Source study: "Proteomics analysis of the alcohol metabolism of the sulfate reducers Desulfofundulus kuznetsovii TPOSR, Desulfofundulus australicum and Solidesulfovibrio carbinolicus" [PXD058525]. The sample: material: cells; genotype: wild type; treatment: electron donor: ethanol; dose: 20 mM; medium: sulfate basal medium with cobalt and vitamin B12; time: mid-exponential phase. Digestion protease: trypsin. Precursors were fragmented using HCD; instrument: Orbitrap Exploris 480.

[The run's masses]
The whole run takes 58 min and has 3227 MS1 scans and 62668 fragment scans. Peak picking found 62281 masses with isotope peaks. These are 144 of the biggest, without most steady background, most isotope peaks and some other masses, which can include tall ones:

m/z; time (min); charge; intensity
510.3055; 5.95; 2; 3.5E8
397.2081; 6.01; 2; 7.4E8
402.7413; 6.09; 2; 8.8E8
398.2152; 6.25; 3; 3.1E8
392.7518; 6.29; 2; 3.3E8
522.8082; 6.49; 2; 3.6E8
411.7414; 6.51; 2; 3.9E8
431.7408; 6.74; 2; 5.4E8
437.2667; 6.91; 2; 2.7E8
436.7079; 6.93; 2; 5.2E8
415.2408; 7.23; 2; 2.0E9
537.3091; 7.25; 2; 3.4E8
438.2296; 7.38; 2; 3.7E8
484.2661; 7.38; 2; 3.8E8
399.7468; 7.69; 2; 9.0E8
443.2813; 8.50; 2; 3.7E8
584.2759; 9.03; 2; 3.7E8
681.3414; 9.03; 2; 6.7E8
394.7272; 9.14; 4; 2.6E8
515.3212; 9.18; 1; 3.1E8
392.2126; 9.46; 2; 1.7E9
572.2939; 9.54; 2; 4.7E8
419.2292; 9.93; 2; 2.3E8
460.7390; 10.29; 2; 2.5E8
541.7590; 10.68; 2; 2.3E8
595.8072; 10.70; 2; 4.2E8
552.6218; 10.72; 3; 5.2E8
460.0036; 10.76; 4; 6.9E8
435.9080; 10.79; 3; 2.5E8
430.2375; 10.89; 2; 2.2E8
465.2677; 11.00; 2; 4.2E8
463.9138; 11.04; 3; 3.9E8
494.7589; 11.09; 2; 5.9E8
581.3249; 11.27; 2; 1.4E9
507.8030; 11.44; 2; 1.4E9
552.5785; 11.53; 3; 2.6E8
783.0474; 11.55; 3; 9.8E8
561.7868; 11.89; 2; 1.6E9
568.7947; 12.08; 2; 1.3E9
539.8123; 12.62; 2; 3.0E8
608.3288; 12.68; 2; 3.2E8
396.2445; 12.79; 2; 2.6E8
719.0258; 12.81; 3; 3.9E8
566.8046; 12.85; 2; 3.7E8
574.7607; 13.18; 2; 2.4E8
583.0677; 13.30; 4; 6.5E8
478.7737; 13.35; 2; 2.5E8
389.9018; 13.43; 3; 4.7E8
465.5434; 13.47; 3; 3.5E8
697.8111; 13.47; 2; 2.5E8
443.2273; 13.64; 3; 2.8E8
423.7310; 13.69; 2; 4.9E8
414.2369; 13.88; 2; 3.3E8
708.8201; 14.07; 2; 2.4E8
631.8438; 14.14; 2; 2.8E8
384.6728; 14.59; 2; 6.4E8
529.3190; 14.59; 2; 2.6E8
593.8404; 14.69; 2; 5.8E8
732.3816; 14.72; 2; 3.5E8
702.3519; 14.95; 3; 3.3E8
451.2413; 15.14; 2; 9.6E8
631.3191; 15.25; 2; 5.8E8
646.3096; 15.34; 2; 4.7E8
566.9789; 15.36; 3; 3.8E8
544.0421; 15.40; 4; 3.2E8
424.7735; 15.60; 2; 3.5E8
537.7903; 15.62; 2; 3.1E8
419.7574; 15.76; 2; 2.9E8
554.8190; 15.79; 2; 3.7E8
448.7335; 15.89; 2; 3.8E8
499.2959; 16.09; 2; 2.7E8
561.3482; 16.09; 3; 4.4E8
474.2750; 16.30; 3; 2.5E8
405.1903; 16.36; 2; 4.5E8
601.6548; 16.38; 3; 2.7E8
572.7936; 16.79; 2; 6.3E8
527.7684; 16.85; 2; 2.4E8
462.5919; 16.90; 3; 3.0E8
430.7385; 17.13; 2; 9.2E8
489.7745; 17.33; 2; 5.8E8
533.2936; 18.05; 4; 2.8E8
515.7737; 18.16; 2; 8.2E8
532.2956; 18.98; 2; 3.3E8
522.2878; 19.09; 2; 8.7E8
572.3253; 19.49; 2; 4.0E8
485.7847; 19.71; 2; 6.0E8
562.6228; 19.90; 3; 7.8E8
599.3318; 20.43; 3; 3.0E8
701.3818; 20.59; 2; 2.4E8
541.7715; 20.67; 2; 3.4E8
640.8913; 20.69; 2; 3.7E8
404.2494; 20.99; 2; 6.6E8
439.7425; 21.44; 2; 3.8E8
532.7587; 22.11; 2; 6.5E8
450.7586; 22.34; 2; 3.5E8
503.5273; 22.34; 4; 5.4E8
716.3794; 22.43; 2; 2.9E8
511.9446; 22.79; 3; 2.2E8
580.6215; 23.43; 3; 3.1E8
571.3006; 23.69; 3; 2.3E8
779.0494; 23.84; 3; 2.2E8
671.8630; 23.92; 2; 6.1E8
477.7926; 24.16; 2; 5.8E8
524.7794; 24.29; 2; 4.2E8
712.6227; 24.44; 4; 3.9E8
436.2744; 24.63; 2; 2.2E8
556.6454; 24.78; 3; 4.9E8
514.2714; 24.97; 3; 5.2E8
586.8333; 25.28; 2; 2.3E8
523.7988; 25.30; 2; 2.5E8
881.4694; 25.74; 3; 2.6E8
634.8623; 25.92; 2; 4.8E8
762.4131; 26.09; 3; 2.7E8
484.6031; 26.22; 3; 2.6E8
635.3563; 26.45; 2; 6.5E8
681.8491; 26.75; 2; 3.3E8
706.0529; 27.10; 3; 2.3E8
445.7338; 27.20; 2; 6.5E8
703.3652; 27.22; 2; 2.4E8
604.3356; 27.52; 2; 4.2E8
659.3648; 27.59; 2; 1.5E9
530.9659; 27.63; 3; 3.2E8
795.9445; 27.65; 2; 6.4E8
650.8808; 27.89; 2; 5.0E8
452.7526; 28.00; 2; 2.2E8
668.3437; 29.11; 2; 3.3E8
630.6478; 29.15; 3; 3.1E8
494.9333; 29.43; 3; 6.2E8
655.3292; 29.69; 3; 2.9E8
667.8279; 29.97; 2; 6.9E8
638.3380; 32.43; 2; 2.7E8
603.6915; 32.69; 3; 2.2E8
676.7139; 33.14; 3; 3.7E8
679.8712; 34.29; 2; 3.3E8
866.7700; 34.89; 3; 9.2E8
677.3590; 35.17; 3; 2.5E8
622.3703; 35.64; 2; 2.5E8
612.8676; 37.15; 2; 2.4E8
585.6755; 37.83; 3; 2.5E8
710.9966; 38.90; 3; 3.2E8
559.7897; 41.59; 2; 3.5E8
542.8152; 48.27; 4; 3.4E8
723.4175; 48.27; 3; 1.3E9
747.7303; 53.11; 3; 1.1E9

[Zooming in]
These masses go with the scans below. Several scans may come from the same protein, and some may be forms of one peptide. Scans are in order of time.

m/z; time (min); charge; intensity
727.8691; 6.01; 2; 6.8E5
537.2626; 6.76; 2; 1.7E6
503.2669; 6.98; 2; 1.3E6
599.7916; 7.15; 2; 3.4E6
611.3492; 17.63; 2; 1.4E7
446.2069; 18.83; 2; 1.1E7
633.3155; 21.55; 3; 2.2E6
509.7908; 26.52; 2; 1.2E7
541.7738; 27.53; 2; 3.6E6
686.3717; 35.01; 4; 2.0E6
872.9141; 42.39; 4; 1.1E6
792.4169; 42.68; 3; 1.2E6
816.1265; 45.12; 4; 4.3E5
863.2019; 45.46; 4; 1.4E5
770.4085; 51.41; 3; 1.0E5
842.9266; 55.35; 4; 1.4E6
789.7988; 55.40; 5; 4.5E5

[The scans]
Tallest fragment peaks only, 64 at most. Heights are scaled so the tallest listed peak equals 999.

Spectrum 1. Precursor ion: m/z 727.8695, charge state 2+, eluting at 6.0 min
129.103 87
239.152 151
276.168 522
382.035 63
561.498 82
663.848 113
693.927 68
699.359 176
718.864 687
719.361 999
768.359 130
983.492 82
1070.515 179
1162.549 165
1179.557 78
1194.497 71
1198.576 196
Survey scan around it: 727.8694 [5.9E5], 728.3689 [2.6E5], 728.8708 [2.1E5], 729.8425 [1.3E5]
Suggested sequence: QKQSSKTEFDTR, probability 99%
Assigned peaks:
239.152: b2-H2O
276.168: y2
663.848: y11++
718.864: precursor-H2O++
719.361: precursor-NH3++
768.359: y6
983.492: y8
1070.515: y9
1162.549: b10-NH3
1179.557: b10
1198.576: y10

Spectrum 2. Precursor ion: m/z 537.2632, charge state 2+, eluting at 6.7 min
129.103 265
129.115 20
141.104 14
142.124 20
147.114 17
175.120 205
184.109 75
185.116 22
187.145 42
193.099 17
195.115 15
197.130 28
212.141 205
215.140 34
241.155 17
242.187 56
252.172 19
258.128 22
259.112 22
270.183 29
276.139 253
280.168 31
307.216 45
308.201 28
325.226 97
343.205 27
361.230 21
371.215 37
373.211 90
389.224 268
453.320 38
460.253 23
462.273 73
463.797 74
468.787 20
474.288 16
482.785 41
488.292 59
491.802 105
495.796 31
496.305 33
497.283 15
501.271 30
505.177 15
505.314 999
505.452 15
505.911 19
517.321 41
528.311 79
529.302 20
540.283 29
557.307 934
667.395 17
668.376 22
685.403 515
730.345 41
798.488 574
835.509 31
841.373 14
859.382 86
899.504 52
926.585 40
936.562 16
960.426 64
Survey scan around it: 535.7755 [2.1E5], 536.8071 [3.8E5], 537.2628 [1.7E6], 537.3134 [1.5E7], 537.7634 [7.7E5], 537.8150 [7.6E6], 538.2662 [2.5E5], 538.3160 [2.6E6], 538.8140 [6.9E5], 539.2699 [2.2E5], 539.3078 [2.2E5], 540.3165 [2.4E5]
Suggested sequence: LTENDGAPEK, probability 90%
Assigned peaks:
129.103: y1-H2O
147.114: y1
187.145: a2
197.130: b2-H2O
215.140: b2
373.211: y3
501.271: y5
730.345: y7
841.373: y8-H2O
859.382: y8
960.426: y9
Apparently also in the isolation window: M(+15.99)KLKPLGDR, 2+, precursor 537.31. Ions: y1 175.120, b2 276.139, b3 389.224, y4 460.253, b4 517.321, y5 557.307, y6 685.403, y7 798.488, b8 899.504, y8 926.585

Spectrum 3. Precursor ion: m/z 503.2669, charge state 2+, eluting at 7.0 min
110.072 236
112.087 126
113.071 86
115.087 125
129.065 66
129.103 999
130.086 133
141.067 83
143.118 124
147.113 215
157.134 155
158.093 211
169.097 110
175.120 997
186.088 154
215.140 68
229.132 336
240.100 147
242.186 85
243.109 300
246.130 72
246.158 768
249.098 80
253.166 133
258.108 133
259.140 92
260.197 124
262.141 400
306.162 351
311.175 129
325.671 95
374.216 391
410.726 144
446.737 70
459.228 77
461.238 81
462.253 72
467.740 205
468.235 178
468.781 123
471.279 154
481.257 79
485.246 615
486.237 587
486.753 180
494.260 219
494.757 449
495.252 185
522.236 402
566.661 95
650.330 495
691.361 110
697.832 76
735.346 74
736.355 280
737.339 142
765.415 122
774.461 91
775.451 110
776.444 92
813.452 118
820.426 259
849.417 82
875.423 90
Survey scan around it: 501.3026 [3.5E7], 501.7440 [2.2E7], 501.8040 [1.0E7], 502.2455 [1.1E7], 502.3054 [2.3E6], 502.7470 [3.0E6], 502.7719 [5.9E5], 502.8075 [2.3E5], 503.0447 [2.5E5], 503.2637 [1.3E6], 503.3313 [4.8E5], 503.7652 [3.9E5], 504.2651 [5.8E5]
Suggested sequence: ANGLKSEMR, probability 85%
Assigned peaks:
112.087: imm(R-NH3)
158.093: a2
175.120: y1
186.088: b2
243.109: b3
306.162: y2
325.671: y5++
410.726: y7++
459.228: y8-NH3++
467.740: y8++
494.260: precursor-H2O++
494.757: precursor-NH3++
522.236: y4
650.330: y5
820.426: y7

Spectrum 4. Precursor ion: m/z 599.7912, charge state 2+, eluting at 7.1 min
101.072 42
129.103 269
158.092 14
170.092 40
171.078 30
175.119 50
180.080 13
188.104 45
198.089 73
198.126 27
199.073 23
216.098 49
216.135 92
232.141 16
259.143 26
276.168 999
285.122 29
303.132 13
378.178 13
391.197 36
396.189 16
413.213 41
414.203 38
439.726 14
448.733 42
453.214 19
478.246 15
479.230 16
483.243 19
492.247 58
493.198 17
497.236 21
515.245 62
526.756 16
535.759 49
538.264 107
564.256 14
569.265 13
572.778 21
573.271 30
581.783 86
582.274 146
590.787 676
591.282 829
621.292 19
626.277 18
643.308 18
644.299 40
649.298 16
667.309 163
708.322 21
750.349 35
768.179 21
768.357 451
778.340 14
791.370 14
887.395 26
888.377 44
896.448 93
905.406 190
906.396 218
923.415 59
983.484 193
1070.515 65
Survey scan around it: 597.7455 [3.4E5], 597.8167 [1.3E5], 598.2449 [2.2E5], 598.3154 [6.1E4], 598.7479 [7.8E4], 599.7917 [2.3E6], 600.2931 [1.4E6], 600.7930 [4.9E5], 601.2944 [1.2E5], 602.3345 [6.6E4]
Relative to scan 1, this peptide measures about 256.16 Da lighter. Recurring here: scan 1's y2, y6, y8 and y9. Moved by the same mass, divided by the ion's charge: that scan's b10 to 923.415 (b8 here), y11++ to 535.759 (y9++ here).
Suggested sequence: QSSKTEFDTR, probability 99%
Assigned peaks:
101.072: a1
158.092: y1-NH3
175.119: y1
188.104: a2
198.089: b2-H2O
198.126: internal SK-H2O
199.073: b2-NH3
216.098: b2
216.135: internal SK
259.143: y2-NH3
276.168: y2
285.122: b3-H2O
303.132: b3
391.197: y3
396.189: b7-NH3++
413.213: b4-H2O
414.203: b4-NH3
439.726: y7-H2O++
448.733: y7++
483.243: y8-H2O++
492.247: y8++
493.198: internal TEFD
515.245: b5-NH3
526.756: y9-H2O++
535.759: y9++
538.264: y4
590.787: precursor-H2O++
591.282: precursor-NH3++
643.308: b6-H2O
644.299: b6-NH3
649.298: y5-H2O
667.309: y5
750.349: y6-H2O
768.357: y6
791.370: b7-NH3
896.448: y7
905.406: b8-H2O
906.396: b8-NH3
923.415: b8
983.484: y8
1070.515: y9

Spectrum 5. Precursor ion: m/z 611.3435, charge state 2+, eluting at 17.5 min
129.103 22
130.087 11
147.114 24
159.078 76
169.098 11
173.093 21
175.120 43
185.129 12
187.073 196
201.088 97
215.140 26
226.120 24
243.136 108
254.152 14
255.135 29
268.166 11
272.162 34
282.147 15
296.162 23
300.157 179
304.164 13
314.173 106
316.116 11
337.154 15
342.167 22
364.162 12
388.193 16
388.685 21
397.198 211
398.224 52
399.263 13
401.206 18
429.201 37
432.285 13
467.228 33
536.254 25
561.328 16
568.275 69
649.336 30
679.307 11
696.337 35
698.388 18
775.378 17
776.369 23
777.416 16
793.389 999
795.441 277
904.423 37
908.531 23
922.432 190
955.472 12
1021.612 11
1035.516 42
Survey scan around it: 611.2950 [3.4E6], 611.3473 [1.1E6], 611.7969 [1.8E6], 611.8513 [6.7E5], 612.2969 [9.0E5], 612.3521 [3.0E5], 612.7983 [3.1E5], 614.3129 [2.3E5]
Suggested sequence: EALIPHETALK, probability 90%
Assigned peaks:
129.103: y1-H2O
130.087: y1-NH3
147.114: y1
173.093: a2
201.088: b2
272.162: y5-H2O++
296.162: b3-H2O
314.173: b3
364.162: internal PHE
398.224: y7++
432.285: y4
536.254: internal PHETA
561.328: y5
649.336: internal PHETAL
698.388: y6
795.441: y7
908.531: y8
1021.612: y9
Apparently also in the isolation window: DALEPQTYER, 2+, precursor 611.29. Ions: y1 175.120, b2 187.073, b3 300.157, y2 304.164, b4 429.201, y3 467.228, y4 568.275, y5 696.337, y6 793.389, y7 922.432, y8 1035.516

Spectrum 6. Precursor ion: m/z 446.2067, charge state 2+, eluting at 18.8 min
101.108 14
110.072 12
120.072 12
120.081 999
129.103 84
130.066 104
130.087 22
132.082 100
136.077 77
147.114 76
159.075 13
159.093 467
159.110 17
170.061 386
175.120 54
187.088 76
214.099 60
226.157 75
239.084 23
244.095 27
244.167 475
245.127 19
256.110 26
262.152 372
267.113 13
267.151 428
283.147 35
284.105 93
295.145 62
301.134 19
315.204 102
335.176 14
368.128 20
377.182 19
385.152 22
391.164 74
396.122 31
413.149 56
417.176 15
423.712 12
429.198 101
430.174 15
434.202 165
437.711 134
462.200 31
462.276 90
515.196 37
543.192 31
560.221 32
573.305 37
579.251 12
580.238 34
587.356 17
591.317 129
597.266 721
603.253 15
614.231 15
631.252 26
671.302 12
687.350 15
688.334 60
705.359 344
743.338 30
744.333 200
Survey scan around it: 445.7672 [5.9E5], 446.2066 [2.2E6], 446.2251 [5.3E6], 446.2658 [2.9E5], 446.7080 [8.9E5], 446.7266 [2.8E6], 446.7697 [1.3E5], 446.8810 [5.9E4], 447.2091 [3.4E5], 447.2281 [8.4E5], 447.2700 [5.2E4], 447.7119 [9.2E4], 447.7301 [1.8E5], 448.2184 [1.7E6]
Suggested sequence: FFYGDSR, probability 99%
Assigned peaks:
120.081: imm(F)
136.077: imm(Y)
175.120: y1
245.127: y2-NH3
262.152: y2
267.151: a2
295.145: b2
377.182: y3
417.176: y4-NH3
434.202: y4
579.251: y5-H2O
580.238: y5-NH3
597.266: y5
744.333: y6
Apparently also in the isolation window: WNEFAPK, 2+, precursor 446.22. Ions: y1 147.114, y2 244.167, b2 301.134, y3 315.204, b3 430.174, y4 462.276, y5 591.317, y6 705.359

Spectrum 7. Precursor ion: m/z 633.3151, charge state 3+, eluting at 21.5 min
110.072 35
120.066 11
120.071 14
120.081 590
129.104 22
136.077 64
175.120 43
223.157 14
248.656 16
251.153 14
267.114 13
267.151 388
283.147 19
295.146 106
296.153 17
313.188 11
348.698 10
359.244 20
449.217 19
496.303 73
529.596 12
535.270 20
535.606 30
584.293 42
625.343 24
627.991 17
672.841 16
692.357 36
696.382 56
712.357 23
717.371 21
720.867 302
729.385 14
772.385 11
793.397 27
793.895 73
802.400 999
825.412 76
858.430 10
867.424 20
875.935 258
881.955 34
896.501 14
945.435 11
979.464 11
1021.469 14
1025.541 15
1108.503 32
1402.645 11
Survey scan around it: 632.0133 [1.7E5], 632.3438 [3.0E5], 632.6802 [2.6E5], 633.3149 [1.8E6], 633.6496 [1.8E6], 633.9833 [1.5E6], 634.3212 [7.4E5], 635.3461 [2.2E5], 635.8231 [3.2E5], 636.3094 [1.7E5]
Suggested sequence: FFYGDSRETVAEHALR, probability 99%
Assigned peaks:
110.072: imm(H)
120.081: imm(F)
136.077: imm(Y)
175.120: y1
248.656: y4++
267.151: a2
295.146: b2
348.698: y6++
359.244: y3
496.303: y4
535.270: y14+++
535.606: y14+++ iso1
584.293: y15+++
625.343: y5
692.357: y12++
696.382: y6
712.357: y13-NH3++
720.867: y13++
793.397: y14-H2O++
802.400: y14++
867.424: y15-NH3++
875.935: y15++
896.501: y8
1025.541: y9
1402.645: b12

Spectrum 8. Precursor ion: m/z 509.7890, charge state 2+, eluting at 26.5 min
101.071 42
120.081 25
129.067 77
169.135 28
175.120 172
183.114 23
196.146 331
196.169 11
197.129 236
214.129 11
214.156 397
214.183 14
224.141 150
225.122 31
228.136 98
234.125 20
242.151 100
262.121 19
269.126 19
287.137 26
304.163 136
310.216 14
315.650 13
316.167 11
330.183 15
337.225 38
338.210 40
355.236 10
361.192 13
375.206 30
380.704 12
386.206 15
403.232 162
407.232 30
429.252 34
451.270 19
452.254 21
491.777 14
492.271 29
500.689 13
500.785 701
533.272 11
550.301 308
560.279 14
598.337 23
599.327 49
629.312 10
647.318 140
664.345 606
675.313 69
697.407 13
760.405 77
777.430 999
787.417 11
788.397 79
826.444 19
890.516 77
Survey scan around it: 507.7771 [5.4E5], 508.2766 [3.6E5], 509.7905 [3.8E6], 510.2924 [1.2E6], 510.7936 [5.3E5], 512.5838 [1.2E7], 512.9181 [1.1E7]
Suggested sequence: QILNFVER, probability 99%
Assigned peaks:
101.071: a1
120.081: imm(F)
175.120: y1
214.156: a2
224.141: b2-H2O
225.122: b2-NH3
228.136: internal LN
234.125: internal NF-CO
242.151: b2
262.121: internal NF
287.137: y2-NH3
304.163: y2
337.225: b3-H2O
338.210: b3-NH3
355.236: b3
361.192: internal NFV
375.206: internal LNF
380.704: y6-NH3++
386.206: y3-NH3
403.232: y3
451.270: b4-H2O
452.254: b4-NH3
500.785: precursor-H2O++
533.272: y4-NH3
550.301: y4
598.337: b5-H2O
599.327: b5-NH3
647.318: y5-NH3
664.345: y5
697.407: b6-H2O
760.405: y6-NH3
777.430: y6
826.444: b7-H2O
890.516: y7

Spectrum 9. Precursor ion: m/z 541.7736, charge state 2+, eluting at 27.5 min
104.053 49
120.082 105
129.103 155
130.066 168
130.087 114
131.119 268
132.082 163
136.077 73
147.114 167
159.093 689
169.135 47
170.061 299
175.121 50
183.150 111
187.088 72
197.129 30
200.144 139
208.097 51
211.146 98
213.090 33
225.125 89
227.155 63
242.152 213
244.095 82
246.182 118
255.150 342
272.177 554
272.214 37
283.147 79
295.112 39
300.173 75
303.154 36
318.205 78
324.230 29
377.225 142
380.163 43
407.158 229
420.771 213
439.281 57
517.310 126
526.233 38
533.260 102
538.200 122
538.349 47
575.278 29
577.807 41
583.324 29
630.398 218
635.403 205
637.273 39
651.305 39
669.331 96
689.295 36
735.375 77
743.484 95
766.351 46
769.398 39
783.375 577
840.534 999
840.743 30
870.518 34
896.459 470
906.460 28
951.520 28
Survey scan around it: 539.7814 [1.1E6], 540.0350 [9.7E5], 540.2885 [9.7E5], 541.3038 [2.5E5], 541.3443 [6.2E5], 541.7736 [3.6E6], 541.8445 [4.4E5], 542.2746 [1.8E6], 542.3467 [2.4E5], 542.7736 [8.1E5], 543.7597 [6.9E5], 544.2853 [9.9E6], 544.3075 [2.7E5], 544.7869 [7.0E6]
Suggested sequence: WLNEYMVK, probability 99%
Assigned peaks:
104.053: imm(M)
129.103: y1-H2O
130.087: y1-NH3
136.077: imm(Y)
147.114: y1
159.093: imm(W)
246.182: y2
272.177: a2
300.173: b2
377.225: y3
407.158: internal NEY
526.233: b4-NH3
533.260: precursor-NH3++
538.200: internal NEYM
669.331: y5
689.295: b5-NH3
766.351: y6-NH3
783.375: y6
896.459: y7
Apparently also in the isolation window: LQPLLTQLR, 2+, precursor 541.34. Ions: y1 175.121, b2 242.152, y4 517.310, y5 630.398, y6 743.484, y7 840.534

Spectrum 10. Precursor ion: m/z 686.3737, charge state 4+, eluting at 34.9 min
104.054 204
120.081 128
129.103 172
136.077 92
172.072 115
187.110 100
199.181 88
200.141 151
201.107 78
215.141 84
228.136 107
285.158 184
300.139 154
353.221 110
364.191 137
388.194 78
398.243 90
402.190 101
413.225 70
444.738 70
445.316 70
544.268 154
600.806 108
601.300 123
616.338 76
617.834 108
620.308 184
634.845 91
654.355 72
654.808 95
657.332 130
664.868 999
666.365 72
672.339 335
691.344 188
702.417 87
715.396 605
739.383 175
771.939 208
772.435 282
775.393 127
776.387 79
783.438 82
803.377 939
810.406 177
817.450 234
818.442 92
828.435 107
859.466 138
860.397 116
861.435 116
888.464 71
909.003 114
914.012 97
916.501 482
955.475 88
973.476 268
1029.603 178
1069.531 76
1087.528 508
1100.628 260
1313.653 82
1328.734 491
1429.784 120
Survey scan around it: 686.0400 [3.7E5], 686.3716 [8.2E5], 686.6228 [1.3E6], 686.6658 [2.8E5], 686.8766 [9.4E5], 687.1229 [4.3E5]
Suggested sequence: LSRDEAMIGNIITPMAIVDEQGKIK, probability 99%
Assigned peaks:
104.054: imm(M)
129.103: y1-H2O
172.072: internal GN
200.141: internal NI-CO
215.141: internal IT
228.136: internal NI
285.158: internal IGN
300.139: internal PMA
398.243: internal IGNI
402.190: b7++
413.225: internal PMAI
445.316: y4
544.268: b10++
600.806: b11++
601.300: b5
616.338: y11++
664.868: y12++
672.339: b6
702.417: y6
715.396: y13++
771.939: y14++
772.435: y14++ iso1
803.377: b7
817.450: y7
828.435: b23+++
914.012: y17++
916.501: y8
955.475: b9-H2O
973.476: b9
1029.603: y9
1069.531: b10-H2O
1087.528: b10
1100.628: y10
1328.734: y12
1429.784: y13

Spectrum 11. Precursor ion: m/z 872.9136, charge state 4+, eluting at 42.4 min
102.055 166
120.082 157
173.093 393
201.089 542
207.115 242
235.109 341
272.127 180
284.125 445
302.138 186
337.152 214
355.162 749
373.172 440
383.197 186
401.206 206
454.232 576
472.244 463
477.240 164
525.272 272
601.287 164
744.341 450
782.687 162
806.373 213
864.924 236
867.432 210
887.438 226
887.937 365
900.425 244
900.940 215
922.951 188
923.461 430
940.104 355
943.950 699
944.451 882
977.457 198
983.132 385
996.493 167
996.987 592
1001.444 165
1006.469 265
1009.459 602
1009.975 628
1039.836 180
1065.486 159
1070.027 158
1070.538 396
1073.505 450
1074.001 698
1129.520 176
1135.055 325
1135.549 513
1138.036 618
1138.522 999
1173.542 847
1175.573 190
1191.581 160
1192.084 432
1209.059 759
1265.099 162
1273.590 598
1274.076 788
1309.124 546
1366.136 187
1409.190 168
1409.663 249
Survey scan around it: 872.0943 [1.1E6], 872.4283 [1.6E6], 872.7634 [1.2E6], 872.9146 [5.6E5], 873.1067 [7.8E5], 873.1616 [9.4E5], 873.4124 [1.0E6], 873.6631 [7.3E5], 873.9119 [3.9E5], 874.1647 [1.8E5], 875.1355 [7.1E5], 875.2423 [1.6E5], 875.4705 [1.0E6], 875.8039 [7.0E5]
Suggested sequence: EATAVAESLAEAAEQMSAQIGHSTEGMEEQRAR, probability 90%
Assigned peaks:
102.055: a1
173.093: a2
201.089: b2
272.127: internal AEA
284.125: b3-H2O
302.138: b3
355.162: b4-H2O
373.172: b4
401.206: internal AESL
454.232: b5-H2O
472.244: b5
525.272: b6-H2O
744.341: y13++
782.687: y21+++
806.373: y22+++
864.924: y15++
900.425: y16++
943.950: y17++
944.451: y17++ iso1
1006.469: y28+++
1009.459: y18++
1073.505: y19++
1074.001: y19++ iso1
1129.520: y20-NH3++
1138.036: y20++
1173.542: y21++
1209.059: y22++
1273.590: y23++
1309.124: y24++

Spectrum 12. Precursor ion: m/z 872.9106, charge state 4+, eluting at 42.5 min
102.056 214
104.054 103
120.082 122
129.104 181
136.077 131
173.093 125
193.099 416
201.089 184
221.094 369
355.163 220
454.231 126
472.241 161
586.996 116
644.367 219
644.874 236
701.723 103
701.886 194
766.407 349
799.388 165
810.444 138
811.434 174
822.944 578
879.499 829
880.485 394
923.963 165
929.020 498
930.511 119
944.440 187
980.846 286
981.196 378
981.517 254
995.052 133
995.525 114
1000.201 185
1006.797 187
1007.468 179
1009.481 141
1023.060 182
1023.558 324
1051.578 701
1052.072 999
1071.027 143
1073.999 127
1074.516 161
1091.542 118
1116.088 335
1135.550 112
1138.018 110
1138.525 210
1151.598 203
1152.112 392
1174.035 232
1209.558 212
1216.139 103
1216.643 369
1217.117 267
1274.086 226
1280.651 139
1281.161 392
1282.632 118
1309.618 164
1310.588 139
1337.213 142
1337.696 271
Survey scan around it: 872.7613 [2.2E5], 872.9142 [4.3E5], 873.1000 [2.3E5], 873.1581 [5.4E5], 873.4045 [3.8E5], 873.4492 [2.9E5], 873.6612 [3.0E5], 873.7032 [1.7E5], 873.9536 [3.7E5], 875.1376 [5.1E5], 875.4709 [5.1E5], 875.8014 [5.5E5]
Same precursor as scan 11 and at about the same time. Shared peaks include that scan's b2, b5, y18++ and y20++.
Suggested sequence: EATAVAESLAEAAEQMSAQIGHSTEGMEEQRAR, probability 60%
Assigned peaks:
102.056: a1
104.054: imm(M)
173.093: a2
201.089: b2
355.163: b4-H2O
454.231: b5-H2O
472.241: b5
1009.481: y18++
1138.018: y20++
1138.525: y20++ iso1

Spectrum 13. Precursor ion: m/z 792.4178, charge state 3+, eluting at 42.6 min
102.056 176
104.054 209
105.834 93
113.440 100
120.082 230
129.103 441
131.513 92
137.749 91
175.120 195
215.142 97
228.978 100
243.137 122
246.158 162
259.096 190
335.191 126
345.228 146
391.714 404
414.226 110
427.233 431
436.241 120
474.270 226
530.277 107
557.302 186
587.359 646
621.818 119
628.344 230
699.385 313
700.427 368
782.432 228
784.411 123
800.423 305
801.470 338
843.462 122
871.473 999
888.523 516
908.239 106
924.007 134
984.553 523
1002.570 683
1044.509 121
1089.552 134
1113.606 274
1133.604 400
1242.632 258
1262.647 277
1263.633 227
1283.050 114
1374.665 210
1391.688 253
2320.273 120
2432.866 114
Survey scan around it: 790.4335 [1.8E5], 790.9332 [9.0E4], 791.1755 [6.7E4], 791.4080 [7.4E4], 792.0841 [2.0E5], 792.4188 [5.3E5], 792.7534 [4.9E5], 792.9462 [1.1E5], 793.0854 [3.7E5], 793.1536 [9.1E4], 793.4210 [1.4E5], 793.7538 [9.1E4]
Suggested sequence: ARTAEVATAIEEMNSTILEVAR, probability 99%
Assigned peaks:
102.056: imm(E)
104.054: imm(M)
175.120: y1
215.142: internal TI
243.137: internal IE
246.158: y2
259.096: internal EE
345.228: y3
391.714: b8-H2O++
427.233: b9-H2O++
436.241: b9++
474.270: y4
557.302: b11++
587.359: y5
621.818: b12++
628.344: b6
699.385: b7
700.427: y6
782.432: b8-H2O
800.423: b8
871.473: b9
888.523: y8
924.007: y17++
984.553: b10
1002.570: y9
1113.606: b11
1133.604: y10
1242.632: b12
1262.647: y11
1374.665: y12-NH3
1391.688: y12

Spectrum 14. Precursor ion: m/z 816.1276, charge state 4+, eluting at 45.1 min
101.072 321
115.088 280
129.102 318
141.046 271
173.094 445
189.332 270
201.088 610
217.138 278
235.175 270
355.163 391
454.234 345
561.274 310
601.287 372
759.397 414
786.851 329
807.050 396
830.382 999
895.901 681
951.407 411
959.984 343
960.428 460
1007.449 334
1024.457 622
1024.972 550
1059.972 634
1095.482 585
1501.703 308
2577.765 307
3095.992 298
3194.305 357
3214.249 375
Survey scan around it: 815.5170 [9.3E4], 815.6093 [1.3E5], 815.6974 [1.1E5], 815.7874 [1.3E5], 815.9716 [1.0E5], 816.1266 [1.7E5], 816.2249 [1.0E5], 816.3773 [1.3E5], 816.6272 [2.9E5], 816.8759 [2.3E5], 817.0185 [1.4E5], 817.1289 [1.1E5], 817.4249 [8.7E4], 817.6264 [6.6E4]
Against scan 11, the neutral mass is about 227.14 Da lighter. Shared peaks include scan 11's b2. Shifted by that mass, divided by the ion's charge: scan 11's y17++ to 830.382 (y15++ here), y18++ to 895.901 (y16++ here), y20++ to 1024.457 (y18++ here), y21++ to 1059.972 (y19++ here), y22++ to 1095.482 (y20++ here).
Suggested sequence: EATAVAESLAEAAEQMSAQIGHSTEGMEEQR, probability 60%
Assigned peaks:
101.072: imm(Q)
173.094: a2
201.088: b2
355.163: b4-H2O
454.234: b5-H2O
561.274: y4
830.382: y15++
895.901: y16++
951.407: y17-NH3++
1024.457: y18++
1059.972: y19++
1095.482: y20++
1501.703: y13

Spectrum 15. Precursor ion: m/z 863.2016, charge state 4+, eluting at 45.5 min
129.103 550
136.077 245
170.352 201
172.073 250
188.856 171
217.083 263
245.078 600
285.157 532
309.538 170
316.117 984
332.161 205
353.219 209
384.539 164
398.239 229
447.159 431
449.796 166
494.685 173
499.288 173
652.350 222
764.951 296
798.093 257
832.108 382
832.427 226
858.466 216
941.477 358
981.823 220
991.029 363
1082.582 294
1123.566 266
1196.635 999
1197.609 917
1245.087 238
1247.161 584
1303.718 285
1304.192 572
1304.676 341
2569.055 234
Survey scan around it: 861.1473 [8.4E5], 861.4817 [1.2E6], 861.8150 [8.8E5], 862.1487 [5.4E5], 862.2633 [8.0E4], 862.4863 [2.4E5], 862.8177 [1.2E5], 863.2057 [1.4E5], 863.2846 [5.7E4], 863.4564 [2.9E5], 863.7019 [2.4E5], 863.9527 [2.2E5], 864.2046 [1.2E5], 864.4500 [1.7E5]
Suggested sequence: DEAMIGNIITPMAIVDEQGKIKWLNEYMVK, probability 60%
Assigned peaks:
129.103: y1-H2O
136.077: imm(Y)
217.083: a2
245.078: b2
285.157: internal IGN
316.117: b3
447.159: b4
798.093: y20+++
1082.582: y18++
1196.635: y20++
1247.161: y21++

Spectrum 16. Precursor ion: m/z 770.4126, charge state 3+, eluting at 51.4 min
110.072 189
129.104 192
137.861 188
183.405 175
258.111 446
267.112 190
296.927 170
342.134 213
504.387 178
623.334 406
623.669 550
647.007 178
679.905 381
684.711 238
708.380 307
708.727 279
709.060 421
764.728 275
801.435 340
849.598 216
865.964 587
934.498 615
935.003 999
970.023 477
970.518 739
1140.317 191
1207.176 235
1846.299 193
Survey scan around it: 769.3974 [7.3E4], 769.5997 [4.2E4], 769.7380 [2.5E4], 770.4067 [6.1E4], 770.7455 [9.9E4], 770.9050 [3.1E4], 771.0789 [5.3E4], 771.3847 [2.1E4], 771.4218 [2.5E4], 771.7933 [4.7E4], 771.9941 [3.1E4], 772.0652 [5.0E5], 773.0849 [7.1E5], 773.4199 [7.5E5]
Suggested sequence: ADALAHEAGDALRQILNFVER, probability 90%
Assigned peaks:
110.072: imm(H)
258.111: b3
679.905: y11++
684.711: y18+++
764.728: precursor-NH3+++
801.435: y14++
865.964: y15++
934.498: y16++
935.003: y16++ iso1
970.023: y17++
970.518: y17++ iso1

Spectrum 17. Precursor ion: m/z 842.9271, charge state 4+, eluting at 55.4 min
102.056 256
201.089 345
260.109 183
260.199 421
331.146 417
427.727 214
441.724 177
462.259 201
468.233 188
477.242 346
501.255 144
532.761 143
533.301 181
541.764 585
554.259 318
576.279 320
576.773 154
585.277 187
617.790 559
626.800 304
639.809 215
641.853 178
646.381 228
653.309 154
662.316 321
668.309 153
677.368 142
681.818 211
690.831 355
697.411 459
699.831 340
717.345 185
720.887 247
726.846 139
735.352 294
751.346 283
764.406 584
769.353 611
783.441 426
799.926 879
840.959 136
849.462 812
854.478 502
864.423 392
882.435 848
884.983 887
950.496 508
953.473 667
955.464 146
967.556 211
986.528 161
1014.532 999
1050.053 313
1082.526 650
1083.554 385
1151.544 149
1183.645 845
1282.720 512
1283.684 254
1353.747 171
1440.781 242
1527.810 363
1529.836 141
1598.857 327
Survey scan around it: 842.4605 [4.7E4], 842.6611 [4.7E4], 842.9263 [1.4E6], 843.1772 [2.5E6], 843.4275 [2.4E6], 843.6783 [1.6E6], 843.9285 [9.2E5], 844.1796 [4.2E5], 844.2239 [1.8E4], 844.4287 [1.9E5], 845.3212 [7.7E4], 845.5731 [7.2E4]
Suggested sequence: STDHINTIAESTAGAMAVASSAVTDLAHLASDLK, probability 99%
Assigned peaks:
102.056: imm(E)
201.089: internal AE
260.109: internal GAM
260.199: y2
331.146: internal AGAM
441.724: b8++
462.259: y4
468.233: b9-H2O++
477.242: b9++
532.761: b10-H2O++
533.301: y5
541.764: b10++
554.259: b5
576.279: b11-H2O++
576.773: b11-NH3++
585.277: b11++
626.800: b12-H2O++
641.853: y12++
646.381: y6
662.316: b13-H2O++
668.309: b6
677.368: y13++
690.831: b14-H2O++
699.831: b14++
720.887: y14++
726.846: b15-NH3++
735.352: b15++
751.346: b7-H2O
764.406: y15++
769.353: b7
783.441: y7
799.926: y16++
840.959: y17-NH3++
849.462: y17++
854.478: y8
864.423: b8-H2O
882.435: b8
884.983: y18++
950.496: y19++
953.473: b9
967.556: y9
1014.532: y21++
1050.053: y22++
1082.526: b10
1151.544: b11-H2O
1183.645: y11
1282.720: y12
1353.747: y13
1440.781: y14
1527.810: y15
1598.857: y16

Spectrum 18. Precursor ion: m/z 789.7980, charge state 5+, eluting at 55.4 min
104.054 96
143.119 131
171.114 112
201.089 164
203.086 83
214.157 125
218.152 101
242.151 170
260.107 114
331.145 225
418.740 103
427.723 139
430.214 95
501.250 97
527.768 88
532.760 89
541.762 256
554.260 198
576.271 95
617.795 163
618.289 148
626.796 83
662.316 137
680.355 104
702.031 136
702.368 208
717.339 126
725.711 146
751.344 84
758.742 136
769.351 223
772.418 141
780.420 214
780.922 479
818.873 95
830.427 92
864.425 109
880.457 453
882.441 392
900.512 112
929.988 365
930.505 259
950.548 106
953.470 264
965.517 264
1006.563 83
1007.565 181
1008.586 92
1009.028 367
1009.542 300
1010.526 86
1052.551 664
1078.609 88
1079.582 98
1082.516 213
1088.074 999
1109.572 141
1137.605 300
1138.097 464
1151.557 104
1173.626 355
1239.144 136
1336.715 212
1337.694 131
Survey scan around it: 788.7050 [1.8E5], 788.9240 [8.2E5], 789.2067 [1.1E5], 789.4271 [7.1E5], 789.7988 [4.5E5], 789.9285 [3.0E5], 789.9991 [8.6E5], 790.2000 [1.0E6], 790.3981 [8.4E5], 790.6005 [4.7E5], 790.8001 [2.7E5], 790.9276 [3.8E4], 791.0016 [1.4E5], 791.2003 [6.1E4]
Relative to scan 17, this peptide measures about 576.27 Da heavier. The peaks in common include scan 17's b5, b7, b8, b9, b10 and b10++. Shifted by that mass, divided by the ion's charge: that scan's y5 to 1109.572 (y10 here), y12++ to 929.988 (y17++ here), y13++ to 965.517 (y18++ here), y14++ to 1009.028 (y19++ here), y15++ to 1052.551 (y20++ here).
Suggested sequence: STDHINTIAESTAGAMAVASSAVTDLAHLASDLKTSMTR, probability 90%
Assigned peaks:
104.054: imm(M)
143.119: internal AV-CO
171.114: internal AV
201.089: internal AE
203.086: internal AM
242.151: internal AVA
260.107: internal GAM
331.145: internal AGAM
418.740: y7++
532.760: b10-H2O++
541.762: b10++
554.260: b5
576.271: b11-H2O++
626.796: b12-H2O++
662.316: b13-H2O++
680.355: y12++
702.031: y20+++
702.368: y20+++ iso1
725.711: y21+++
751.344: b7-H2O
758.742: y22+++
769.351: b7
772.418: y14++
864.425: b8-H2O
880.457: y16++
882.441: b8
929.988: y17++
953.470: b9
965.517: y18++
1009.028: y19++
1052.551: y20++
1082.516: b10
1088.074: y21++
1109.572: y10
1137.605: y22++
1151.557: b11-H2O

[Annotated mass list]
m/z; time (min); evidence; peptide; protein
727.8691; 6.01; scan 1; QKQSSKTEFDTR; Chemotaxis protein (A0A4P6HNC6)
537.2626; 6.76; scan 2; LTENDGAPEK; Chemotaxis protein (A0A4P6HNC6)
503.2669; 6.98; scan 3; ANGLKSEMR; Chemotaxis protein (A0A4P6HNC6)
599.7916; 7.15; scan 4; QSSKTEFDTR; Chemotaxis protein (A0A4P6HNC6)
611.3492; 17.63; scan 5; EALIPHETALK; Chemotaxis protein (A0A4P6HNC6)
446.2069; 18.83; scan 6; FFYGDSR; Chemotaxis protein (A0A4P6HNC6)
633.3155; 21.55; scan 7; FFYGDSRETVAEHALR; Chemotaxis protein (A0A4P6HNC6)
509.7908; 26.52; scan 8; QILNFVER; Chemotaxis protein (A0A4P6HNC6)
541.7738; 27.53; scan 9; WLNEYMVK; Chemotaxis protein (A0A4P6HNC6)
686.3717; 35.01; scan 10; LSRDEAMIGNIITPMAIVDEQGKIK; Chemotaxis protein (A0A4P6HNC6)
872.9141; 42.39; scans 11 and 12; EATAVAESLAEAAEQMSAQIGHSTEGMEEQRAR; Chemotaxis protein (A0A4P6HNC6)
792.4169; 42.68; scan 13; ARTAEVATAIEEMNSTILEVAR; Chemotaxis protein (A0A4P6HNC6)
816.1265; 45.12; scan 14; EATAVAESLAEAAEQMSAQIGHSTEGMEEQR (uncertain); Chemotaxis protein (A0A4P6HNC6), if the peptide is right
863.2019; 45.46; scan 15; DEAMIGNIITPMAIVDEQGKIKWLNEYMVK (uncertain); Chemotaxis protein (A0A4P6HNC6), if the peptide is right
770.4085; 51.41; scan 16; ADALAHEAGDALRQILNFVER; Chemotaxis protein (A0A4P6HNC6)
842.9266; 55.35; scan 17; STDHINTIAESTAGAMAVASSAVTDLAHLASDLK; Chemotaxis protein (A0A4P6HNC6)
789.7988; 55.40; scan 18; STDHINTIAESTAGAMAVASSAVTDLAHLASDLKTSMTR; Chemotaxis protein (A0A4P6HNC6)

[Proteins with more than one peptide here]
- Scans 1, 2, 3, 4, 5, 6, 7, 8, 9, 10, 11, 13, 16, 17 and 18: 15 peptides of Chemotaxis protein (C3Y92_16490, A0A4P6HNC6, Solidesulfovibrio carbinolicus). These scans cover residues 87-97, 100-142, 151-166, 169-180, 234-286, 323-331, 424-444 and 469-507 of its 512 residues. Scans 12, 14 and 15 may belong here too.